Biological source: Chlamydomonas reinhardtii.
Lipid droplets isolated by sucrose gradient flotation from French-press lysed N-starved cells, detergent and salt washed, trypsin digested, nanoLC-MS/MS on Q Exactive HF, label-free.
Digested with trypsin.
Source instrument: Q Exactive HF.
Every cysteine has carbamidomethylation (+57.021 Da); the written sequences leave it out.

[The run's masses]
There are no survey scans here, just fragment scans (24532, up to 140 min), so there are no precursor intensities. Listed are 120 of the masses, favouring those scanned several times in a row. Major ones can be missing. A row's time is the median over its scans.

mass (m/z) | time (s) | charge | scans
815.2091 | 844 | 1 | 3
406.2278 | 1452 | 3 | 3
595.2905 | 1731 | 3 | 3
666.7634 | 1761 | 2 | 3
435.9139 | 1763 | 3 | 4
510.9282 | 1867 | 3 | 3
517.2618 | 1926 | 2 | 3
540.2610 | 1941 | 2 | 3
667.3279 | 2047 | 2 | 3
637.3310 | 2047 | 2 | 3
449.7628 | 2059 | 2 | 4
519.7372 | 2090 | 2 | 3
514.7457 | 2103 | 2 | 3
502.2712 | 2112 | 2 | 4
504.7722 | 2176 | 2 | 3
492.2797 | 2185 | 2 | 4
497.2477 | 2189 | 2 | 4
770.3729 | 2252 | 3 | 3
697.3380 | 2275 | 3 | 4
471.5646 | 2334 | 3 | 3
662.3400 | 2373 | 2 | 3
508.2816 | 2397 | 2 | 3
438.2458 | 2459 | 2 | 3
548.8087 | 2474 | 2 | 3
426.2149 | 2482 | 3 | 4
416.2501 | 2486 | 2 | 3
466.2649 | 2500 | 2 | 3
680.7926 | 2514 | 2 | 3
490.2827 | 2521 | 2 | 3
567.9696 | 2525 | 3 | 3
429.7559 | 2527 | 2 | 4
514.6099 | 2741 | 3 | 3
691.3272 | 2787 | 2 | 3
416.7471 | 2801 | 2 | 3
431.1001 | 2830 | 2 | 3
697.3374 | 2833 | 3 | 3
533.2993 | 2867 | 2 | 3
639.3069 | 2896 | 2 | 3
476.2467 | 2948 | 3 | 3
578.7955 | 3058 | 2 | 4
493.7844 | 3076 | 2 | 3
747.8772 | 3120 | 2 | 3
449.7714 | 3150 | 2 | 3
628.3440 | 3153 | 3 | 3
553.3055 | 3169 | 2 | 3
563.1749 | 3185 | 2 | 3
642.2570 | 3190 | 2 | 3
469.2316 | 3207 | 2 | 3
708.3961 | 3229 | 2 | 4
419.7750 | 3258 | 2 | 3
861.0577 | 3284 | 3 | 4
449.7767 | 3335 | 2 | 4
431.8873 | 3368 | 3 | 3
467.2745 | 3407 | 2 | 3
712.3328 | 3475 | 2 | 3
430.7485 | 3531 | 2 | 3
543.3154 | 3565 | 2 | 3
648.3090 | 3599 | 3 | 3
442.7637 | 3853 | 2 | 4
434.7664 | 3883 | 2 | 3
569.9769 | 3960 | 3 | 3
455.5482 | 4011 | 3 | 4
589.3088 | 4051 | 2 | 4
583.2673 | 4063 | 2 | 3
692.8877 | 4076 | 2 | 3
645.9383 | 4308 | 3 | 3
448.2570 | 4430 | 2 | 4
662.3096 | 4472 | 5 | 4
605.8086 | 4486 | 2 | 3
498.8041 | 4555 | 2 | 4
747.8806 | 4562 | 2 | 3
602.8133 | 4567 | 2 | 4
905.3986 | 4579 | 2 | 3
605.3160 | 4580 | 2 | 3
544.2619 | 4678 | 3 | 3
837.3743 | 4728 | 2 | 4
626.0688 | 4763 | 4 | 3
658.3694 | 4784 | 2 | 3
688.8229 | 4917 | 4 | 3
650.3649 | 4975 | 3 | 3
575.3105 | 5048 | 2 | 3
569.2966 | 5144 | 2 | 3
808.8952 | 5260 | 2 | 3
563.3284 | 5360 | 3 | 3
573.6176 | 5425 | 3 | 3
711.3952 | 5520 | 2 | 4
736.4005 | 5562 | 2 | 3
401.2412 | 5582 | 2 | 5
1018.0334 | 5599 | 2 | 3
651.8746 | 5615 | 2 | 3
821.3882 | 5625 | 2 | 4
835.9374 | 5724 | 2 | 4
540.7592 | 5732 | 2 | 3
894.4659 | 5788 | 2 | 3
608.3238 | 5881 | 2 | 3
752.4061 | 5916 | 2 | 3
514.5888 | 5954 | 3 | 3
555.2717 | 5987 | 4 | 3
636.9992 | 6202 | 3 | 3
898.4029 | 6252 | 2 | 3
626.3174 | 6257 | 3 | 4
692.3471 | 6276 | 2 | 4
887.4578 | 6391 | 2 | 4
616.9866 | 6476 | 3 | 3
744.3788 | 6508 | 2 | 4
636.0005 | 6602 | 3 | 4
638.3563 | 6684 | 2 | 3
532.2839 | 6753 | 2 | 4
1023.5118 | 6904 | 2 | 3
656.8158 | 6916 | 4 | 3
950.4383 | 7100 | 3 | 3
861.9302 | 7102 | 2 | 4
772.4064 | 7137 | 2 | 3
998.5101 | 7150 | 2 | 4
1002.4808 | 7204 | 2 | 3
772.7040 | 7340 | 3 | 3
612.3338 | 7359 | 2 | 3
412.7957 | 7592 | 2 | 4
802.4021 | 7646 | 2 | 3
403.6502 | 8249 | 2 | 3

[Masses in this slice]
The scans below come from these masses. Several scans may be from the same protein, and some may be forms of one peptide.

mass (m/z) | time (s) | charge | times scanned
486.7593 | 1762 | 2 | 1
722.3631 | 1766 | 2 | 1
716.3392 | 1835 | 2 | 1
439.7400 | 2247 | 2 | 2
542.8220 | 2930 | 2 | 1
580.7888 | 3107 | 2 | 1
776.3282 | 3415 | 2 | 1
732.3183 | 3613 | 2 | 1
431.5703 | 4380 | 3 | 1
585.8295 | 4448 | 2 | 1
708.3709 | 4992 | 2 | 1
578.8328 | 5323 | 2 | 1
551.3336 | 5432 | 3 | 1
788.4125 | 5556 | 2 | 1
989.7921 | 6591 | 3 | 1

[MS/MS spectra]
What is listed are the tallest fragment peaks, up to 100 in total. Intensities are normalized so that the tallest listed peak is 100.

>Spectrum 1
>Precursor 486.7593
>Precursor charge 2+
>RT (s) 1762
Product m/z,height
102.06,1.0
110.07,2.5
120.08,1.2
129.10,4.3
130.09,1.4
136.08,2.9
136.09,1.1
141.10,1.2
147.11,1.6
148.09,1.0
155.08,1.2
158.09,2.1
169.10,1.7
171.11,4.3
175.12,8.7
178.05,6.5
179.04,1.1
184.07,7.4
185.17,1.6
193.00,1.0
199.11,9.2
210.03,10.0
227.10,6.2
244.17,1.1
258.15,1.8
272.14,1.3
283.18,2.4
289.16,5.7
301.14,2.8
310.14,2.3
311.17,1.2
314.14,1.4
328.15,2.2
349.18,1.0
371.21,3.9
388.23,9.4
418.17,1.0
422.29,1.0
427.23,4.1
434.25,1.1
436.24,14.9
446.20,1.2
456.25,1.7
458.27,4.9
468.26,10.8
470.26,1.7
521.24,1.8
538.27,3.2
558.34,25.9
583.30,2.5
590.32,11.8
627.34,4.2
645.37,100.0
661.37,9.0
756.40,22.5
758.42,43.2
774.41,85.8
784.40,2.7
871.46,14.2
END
Proposed sequence: TPESGLVGGR (confidence 0.99)
Source protein: Uncharacterized protein (CHLRE_09g412850v5, A0A2K3DFR9)
Fragment matches: y1 175.12, y3 289.16, y4 388.23, y6 558.34, y7 645.37, y8 774.41, y9 871.46, y9^2 436.24, b2 199.11, b3 328.15, y1-17 158.09, y3-17 272.14, y4-17 371.21, y8-18 756.40, y9-18^2 427.23, b3-18 310.14, a2 171.11, PE internal 227.10, SGL internal 258.15, PES internal 314.14, imm. E 102.06

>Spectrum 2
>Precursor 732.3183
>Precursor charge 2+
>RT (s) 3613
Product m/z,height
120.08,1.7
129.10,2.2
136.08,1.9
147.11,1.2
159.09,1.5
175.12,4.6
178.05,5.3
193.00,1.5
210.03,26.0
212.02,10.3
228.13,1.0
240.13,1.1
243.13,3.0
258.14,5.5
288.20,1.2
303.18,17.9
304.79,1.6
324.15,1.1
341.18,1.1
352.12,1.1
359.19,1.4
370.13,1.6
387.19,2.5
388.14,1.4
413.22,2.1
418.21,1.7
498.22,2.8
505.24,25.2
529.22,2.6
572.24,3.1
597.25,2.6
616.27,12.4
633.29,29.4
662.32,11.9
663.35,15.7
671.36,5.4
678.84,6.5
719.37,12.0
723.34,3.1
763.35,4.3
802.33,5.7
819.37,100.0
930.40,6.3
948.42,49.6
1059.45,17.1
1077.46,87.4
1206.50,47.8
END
Proposed sequence: SGLEEEWQSDAGR (confidence 0.90)
Source protein: Uncharacterized protein (CHLRE_09g412850v5, A0A2K3DFR9)
Fragment matches: y1 175.12, y3 303.18, y4 418.21, y5 505.24, y6 633.29, y7 819.37, y8 948.42, y9 1077.46, y10 1206.50, b3 258.14, b4 387.19, y6-17 616.27, y8-18 930.40, y9-18 1059.45, b3-18 240.13, b5-18 498.22, a4 359.19, LE internal 243.13, imm. W 159.09

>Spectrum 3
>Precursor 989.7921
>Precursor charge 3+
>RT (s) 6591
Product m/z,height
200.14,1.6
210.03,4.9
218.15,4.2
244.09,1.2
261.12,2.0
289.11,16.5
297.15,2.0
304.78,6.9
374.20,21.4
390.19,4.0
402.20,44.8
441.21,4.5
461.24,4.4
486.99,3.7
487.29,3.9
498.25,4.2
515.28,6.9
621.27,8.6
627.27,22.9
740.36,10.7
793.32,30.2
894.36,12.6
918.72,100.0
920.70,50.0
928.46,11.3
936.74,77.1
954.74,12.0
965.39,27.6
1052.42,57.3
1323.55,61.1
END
Proposed sequence: SSNIIPSAGQADLYGGIGDVSATGDCAGDAK (confidence 0.90)
Source protein: Golgi apparatus protein 1 (CHLRE_01g005050v5, A8JFZ2)
Fragment matches: y2 218.15, y4 390.19, y5 461.24, y6 621.27, y8 793.32, y9 894.36, y10 965.39, y11 1052.42, y14 1323.55, b3 289.11, b4 402.20, b5 515.28, y2-18 200.14, b5-17 498.25, a3 261.12, a4 374.20, a5 487.29, AGD internal 244.09

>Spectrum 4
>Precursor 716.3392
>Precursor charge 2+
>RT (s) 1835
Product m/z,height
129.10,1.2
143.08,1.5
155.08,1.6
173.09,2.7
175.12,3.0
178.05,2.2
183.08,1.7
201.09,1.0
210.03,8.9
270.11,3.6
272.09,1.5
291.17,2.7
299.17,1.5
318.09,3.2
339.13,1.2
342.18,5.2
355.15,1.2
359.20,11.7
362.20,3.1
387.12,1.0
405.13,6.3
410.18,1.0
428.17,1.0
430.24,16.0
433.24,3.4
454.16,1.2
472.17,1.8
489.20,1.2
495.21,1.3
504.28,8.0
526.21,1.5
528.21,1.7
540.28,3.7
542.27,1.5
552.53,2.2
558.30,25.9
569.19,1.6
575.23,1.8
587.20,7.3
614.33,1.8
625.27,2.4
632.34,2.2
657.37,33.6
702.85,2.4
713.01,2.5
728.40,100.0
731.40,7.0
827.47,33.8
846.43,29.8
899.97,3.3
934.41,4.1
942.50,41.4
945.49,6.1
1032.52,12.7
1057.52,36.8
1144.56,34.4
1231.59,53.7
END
Proposed sequence: EASSDDVAVQAPSR (confidence 0.99)
Source protein: Uncharacterized protein (CHLRE_05g242858v5, A0A2K3DSE3)
Fragment matches: y1 175.12, y3 359.20, y4 430.24, y5 558.30, y6 657.37, y7 728.40, y8 827.47, y9 942.50, y10 1057.52, y11 1144.56, y12 1231.59, b2 201.09, y3-17 342.18, y5-18 540.28, b2-18 183.08, b3-18 270.11, b5-18 472.17, b6-18 587.20, a2 173.09, SDD internal 318.09, SSDD internal 405.13

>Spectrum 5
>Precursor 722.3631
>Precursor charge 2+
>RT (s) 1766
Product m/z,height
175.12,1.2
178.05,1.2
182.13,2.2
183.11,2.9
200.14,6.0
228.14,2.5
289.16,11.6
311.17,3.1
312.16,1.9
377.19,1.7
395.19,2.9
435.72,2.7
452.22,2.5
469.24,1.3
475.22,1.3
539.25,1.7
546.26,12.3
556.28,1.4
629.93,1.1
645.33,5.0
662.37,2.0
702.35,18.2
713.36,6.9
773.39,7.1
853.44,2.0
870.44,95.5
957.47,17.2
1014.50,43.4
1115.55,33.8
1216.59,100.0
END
Proposed sequence: QVTTGSPAGVAADGGR (confidence 0.99)
Source protein: Uncharacterized protein (CHLRE_05g242858v5, A0A2K3DSE3)
Fragment matches: y1 175.12, y3 289.16, y5 475.22, y6 546.26, y7 645.33, y8 702.35, y9 773.39, y10 870.44, y10^2 435.72, y11 957.47, y12 1014.50, y13 1115.55, y14 1216.59, b2 228.14, b3-18 311.17, b3-17 312.16, b5-18 469.24, b6-18 556.28, a2 200.14, p-18^2 713.36

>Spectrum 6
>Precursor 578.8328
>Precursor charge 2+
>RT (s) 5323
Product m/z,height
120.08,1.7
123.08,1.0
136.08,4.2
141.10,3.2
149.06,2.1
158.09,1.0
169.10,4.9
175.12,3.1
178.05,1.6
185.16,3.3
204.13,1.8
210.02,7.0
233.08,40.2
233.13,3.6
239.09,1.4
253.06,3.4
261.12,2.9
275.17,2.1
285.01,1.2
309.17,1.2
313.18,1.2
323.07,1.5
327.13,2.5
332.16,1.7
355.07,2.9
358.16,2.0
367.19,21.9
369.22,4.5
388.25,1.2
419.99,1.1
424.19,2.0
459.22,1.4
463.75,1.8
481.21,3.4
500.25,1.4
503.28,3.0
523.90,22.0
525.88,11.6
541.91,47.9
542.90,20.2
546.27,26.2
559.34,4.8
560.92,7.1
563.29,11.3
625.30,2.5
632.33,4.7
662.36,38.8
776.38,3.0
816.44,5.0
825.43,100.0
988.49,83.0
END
Proposed sequence: LVQALEDLAGK (confidence 0.90)
Source protein: Uncharacterized protein (CHLRE_05g242858v5, A0A2K3DSE3)
Fragment matches: y2 204.13, y3 275.17, y4 388.25, y5 503.28, y6 632.33, y8 816.44, y9-18^2 463.75, a2 185.16

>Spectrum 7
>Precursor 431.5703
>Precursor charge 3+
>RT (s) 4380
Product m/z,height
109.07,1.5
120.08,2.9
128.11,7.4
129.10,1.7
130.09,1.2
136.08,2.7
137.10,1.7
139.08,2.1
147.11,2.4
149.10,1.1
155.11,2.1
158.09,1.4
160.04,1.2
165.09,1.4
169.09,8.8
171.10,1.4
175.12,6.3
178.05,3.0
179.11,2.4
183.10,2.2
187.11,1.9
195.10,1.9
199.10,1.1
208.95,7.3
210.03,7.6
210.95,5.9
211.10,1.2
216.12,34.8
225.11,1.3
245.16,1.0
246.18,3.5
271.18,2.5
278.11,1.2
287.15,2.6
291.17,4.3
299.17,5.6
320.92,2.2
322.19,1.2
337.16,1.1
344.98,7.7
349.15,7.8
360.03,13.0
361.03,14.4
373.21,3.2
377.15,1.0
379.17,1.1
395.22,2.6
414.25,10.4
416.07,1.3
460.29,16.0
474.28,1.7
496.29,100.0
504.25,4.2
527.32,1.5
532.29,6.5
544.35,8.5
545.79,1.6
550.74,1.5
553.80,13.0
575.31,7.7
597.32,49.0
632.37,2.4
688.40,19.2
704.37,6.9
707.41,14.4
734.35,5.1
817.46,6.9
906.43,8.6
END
Proposed sequence: VSDFRLDTALR (confidence 0.99)
Source protein: Golgi apparatus protein 1 (CHLRE_01g005050v5, A8JFZ2)
Fragment matches: y1 175.12, y4 460.29, y5 575.31, y6 688.40, y8^2 496.29, y9^2 553.80, y10^2 597.32, b2 187.11, y1-17 158.09, y2-17 271.18, DFRL internal 532.29, imm. F 120.08

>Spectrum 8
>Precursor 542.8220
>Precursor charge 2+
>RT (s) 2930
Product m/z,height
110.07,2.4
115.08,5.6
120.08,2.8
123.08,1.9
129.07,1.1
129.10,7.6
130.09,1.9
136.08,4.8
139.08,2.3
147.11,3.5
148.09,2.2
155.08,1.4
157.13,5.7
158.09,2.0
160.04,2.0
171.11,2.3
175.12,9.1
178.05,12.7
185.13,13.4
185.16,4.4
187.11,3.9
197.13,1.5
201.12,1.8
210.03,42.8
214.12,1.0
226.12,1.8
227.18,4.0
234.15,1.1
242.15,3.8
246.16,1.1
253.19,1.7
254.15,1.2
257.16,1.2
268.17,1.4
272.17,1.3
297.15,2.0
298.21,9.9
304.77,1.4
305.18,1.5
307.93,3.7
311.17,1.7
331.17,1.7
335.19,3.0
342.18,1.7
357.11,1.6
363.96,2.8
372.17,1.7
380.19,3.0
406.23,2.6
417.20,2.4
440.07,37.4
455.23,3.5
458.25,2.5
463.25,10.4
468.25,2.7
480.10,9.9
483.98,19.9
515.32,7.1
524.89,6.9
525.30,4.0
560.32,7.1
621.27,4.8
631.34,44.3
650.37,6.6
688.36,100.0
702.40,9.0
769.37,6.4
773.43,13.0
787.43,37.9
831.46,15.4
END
Proposed sequence: ALLVGPAGATSK (confidence 0.99)
Source protein: Nucleosome assembly protein (CHLRE_02g095082v5, A0A2K3E1Q3)
Fragment matches: y1 147.11, y2 234.15, y3 335.19, y4 406.23, y5 463.25, y7 631.34, y8 688.36, y9 787.43, b2 185.13, b3 298.21, y1-18 129.10, y1-17 130.09, a2 157.13, AG internal 129.07, GP internal 155.08, GPA internal 226.12, LL internal 227.18, VGP internal 254.15, PAGA internal 297.15

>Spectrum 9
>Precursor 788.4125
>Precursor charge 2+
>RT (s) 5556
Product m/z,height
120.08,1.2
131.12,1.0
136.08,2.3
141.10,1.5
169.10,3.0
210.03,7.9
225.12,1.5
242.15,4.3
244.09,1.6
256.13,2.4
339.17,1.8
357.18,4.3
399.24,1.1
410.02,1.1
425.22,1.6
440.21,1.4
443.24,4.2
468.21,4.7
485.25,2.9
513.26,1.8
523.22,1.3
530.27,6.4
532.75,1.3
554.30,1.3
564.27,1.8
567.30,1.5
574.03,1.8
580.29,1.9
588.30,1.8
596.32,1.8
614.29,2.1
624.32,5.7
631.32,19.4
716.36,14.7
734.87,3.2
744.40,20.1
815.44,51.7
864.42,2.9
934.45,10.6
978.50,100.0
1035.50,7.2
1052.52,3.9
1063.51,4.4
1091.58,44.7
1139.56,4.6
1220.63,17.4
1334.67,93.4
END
Proposed sequence: LQNELYALTSGGGPR (confidence 0.99)
Source protein: Uncharacterized protein (CHLRE_09g412850v5, A0A2K3DFR9)
Fragment matches: y5 443.24, y6 530.27, y7 631.32, y8 744.40, y9 815.44, y10 978.50, y11 1091.58, y12 1220.63, y13 1334.67, b2 242.15, y7-17 614.29, b2-17 225.12, b3-17 339.17, b4-17 468.21, NE internal 244.09, NEL internal 357.18, imm. Y 136.08

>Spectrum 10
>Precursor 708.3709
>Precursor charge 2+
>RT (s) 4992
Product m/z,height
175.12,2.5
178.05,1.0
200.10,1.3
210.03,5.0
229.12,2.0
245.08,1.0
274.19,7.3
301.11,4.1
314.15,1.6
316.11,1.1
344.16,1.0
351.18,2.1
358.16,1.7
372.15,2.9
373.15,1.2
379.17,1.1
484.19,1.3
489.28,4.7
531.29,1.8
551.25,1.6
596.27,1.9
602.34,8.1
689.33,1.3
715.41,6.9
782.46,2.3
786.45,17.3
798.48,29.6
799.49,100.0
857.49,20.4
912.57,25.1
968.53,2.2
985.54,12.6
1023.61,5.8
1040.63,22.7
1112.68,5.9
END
Proposed sequence: LDEAQAALAAADVR at M+2 (confidence 0.99)
Source protein: Uncharacterized protein (CHLRE_05g242858v5, A0A2K3DSE3)
Fragment matches: y1 175.12, y2 274.19, y5 531.29, y7 715.41, y8 786.45, y9 857.49, y10 985.54, b2 229.12, b3 358.16, DEA internal 316.11

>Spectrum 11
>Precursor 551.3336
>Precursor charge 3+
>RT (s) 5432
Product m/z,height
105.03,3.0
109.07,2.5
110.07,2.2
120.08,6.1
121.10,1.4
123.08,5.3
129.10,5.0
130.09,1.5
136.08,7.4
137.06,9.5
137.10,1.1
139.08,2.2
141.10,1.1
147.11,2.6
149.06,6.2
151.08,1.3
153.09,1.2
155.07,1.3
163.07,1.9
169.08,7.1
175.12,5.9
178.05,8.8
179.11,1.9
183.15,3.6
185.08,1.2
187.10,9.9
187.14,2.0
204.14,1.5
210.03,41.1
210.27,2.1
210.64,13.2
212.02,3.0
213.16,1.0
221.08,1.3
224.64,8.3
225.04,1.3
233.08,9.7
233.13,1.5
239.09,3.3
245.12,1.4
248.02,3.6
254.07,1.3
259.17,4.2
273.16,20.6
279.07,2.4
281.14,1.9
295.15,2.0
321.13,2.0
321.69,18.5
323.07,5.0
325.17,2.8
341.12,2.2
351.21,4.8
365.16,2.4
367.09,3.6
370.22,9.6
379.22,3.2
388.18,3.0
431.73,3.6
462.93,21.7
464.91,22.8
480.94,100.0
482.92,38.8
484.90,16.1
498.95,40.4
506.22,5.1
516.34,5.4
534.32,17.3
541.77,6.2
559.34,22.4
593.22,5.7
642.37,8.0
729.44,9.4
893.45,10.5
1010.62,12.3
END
Proposed sequence: PRPPPPPLAGLPTITK (confidence 0.99)
Source protein: Uncharacterized protein (CHLRE_09g412850v5, A0A2K3DFR9)
Fragment matches: y1 147.11, y5 559.34, y10 1010.62, b3 351.21, b4^2 224.64, b5^2 273.16, b6 642.37, b6^2 321.69, b7^2 370.22, y1-18 129.10, y1-17 130.09

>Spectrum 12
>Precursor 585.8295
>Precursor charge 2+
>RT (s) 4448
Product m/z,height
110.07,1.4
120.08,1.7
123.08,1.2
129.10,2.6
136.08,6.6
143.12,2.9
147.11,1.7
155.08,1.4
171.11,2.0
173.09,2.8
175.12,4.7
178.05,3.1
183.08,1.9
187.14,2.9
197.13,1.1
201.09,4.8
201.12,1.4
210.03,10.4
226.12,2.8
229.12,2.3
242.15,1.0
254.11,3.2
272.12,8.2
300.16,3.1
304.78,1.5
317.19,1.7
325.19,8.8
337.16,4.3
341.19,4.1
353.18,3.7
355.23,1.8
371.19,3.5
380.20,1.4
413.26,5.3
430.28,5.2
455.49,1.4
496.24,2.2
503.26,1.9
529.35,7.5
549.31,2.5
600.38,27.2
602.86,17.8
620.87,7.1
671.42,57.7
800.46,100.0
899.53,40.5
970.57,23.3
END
Proposed sequence: EAAVEAAVLAAR (confidence 0.99)
Source protein: Uncharacterized protein (CHLRE_05g242858v5, A0A2K3DSE3)
Fragment matches: y1 175.12, y3 317.19, y4 430.28, y5 529.35, y6 600.38, y7 671.42, y8 800.46, y9 899.53, y10 970.57, b2 201.09, b3 272.12, b4 371.19, b2-18 183.08, b3-18 254.11, b4-18 353.18, a2 173.09, AV-28 internal 143.12, AV internal 171.11, VE-28 internal 201.12, VE internal 229.12, AAV internal 242.15, AAVL internal 355.23

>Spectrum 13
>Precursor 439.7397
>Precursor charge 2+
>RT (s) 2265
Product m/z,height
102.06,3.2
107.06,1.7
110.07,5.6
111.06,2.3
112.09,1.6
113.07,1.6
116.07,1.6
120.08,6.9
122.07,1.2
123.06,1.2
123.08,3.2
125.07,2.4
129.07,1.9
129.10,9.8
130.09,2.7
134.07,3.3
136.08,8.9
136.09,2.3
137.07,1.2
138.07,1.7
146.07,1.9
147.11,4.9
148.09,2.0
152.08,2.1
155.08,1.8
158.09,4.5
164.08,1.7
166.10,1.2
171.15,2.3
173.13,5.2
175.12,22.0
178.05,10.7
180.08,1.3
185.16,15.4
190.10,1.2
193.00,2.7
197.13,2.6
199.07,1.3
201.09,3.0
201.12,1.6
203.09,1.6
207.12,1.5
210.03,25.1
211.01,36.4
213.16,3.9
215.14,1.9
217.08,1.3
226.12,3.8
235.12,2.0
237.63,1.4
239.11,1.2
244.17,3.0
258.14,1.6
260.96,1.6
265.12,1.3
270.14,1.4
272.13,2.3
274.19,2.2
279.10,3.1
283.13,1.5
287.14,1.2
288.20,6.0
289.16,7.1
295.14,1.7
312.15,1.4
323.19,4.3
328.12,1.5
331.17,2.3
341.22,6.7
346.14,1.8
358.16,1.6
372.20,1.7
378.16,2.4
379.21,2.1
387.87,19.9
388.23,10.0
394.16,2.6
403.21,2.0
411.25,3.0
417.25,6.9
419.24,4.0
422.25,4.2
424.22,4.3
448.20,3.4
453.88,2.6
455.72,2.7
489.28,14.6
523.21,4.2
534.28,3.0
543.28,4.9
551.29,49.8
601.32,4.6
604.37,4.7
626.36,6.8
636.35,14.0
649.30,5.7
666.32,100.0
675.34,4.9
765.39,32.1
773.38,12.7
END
Proposed sequence: LVDYVGGR (confidence 0.99)
Source protein: Uncharacterized protein (CHLRE_05g242858v5, A0A2K3DSE3)
Fragment matches: y1 175.12, y3 289.16, y4 388.23, y5 551.29, y6 666.32, y7 765.39, b2 213.16, y1-17 158.09, y3-17 272.13, y6-17 649.30, a2 185.16, DY internal 279.10, VDY internal 378.16, imm. R-17 112.09, imm. Y 136.08

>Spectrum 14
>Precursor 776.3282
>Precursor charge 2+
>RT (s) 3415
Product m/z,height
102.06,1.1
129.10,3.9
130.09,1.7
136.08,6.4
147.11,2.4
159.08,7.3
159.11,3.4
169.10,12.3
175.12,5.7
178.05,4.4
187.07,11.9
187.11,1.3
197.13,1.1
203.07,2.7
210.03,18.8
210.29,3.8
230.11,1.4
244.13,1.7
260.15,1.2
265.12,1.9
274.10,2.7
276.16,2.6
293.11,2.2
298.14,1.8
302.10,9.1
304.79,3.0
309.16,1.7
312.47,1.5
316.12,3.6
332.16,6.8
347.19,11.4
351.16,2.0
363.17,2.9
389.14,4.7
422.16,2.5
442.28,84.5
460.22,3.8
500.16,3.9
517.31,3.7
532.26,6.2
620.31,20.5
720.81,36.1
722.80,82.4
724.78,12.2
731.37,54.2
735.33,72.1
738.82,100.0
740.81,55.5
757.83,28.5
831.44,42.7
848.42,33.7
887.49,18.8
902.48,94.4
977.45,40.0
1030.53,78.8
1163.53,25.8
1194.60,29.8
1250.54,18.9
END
Proposed sequence: DADSGEEIDCLAEK (confidence 0.99)
Source protein: Golgi apparatus protein 1 (CHLRE_01g005050v5, A8JFZ2)
Fragment matches: y1 147.11, y2 276.16, y3 347.19, y5 620.31, y6 735.33, y7 848.42, y8 977.45, y10 1163.53, y11 1250.54, b2 187.07, b3 302.10, y1-18 129.10, y1-17 130.09, a2 159.08, a3 274.10, GEE internal 316.12, imm. E 102.06

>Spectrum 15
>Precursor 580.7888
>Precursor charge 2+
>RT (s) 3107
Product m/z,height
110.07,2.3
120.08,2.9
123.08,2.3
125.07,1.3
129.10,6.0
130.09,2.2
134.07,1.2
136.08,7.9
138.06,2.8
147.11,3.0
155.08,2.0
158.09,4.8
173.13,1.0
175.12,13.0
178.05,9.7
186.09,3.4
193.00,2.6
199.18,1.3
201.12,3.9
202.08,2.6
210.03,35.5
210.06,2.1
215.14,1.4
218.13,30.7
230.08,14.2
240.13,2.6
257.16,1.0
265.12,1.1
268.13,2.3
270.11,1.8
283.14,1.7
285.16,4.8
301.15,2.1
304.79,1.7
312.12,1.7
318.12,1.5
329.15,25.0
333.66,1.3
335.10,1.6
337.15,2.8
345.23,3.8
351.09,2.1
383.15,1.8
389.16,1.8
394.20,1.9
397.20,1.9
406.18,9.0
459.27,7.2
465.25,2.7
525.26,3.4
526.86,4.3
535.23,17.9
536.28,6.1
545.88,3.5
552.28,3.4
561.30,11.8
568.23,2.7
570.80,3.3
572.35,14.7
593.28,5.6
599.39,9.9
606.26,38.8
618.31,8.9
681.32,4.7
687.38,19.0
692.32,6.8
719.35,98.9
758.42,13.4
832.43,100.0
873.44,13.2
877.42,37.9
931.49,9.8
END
Proposed sequence: NDVILAEACR (confidence 0.99)
Source protein: Golgi apparatus protein 1 (CHLRE_01g005050v5, A8JFZ2)
Fragment matches: y1 175.12, y3 406.18, y4 535.23, y5 606.26, y6 719.35, y7 832.43, y8 931.49, b2 230.08, b3 329.15, y1-17 158.09, y2-17 318.12, y3-17 389.16, b3-17 312.12, a2 202.08, a3 301.15

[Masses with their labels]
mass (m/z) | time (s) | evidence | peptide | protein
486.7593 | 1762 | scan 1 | TPESGLVGGR | Uncharacterized protein (A0A2K3DFR9)
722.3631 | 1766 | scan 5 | QVTTGSPAGVAADGGR | Uncharacterized protein (A0A2K3DSE3)
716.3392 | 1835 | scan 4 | EASSDDVAVQAPSR | Uncharacterized protein (A0A2K3DSE3)
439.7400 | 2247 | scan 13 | LVDYVGGR | Uncharacterized protein (A0A2K3DSE3)
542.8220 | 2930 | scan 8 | ALLVGPAGATSK | Nucleosome assembly protein (A0A2K3E1Q3)
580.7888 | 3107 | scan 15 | NDVILAEACR | Golgi apparatus protein 1 (A8JFZ2)
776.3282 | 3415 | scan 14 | DADSGEEIDCLAEK | Golgi apparatus protein 1 (A8JFZ2)
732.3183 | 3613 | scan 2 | SGLEEEWQSDAGR | Uncharacterized protein (A0A2K3DFR9)
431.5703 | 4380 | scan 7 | VSDFRLDTALR | Golgi apparatus protein 1 (A8JFZ2)
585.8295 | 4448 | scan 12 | EAAVEAAVLAAR | Uncharacterized protein (A0A2K3DSE3)
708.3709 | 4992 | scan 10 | LDEAQAALAAADVR at M+2 | Uncharacterized protein (A0A2K3DSE3)
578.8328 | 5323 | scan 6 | LVQALEDLAGK | Uncharacterized protein (A0A2K3DSE3)
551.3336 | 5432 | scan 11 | PRPPPPPLAGLPTITK | Uncharacterized protein (A0A2K3DFR9)
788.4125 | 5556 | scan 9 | LQNELYALTSGGGPR | Uncharacterized protein (A0A2K3DFR9)
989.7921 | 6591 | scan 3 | SSNIIPSAGQADLYGGIGDVSATGDCAGDAK | Golgi apparatus protein 1 (A8JFZ2)

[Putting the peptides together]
- Scans 1, 2, 9 and 11: 4 peptides of Uncharacterized protein (CHLRE_09g412850v5, A0A2K3DFR9). These scans cover residues 1004-1019, 1022-1036, 1158-1167 and 1196-1208 of its 1239 residues.
- Scans 3, 7, 14 and 15: 4 peptides of Golgi apparatus protein 1 (CHLRE_01g005050v5, A8JFZ2). These scans cover residues 35-65, 198-211, 291-301 and 545-554 of its 870 residues.
- Scans 4, 5, 6, 10, 12 and 13: 6 peptides of Uncharacterized protein (CHLRE_05g242858v5, A0A2K3DSE3). These scans cover residues 89-96, 196-211, 1023-1036, 1057-1067, 1735-1746 and 1960-1973 of its 2475 residues.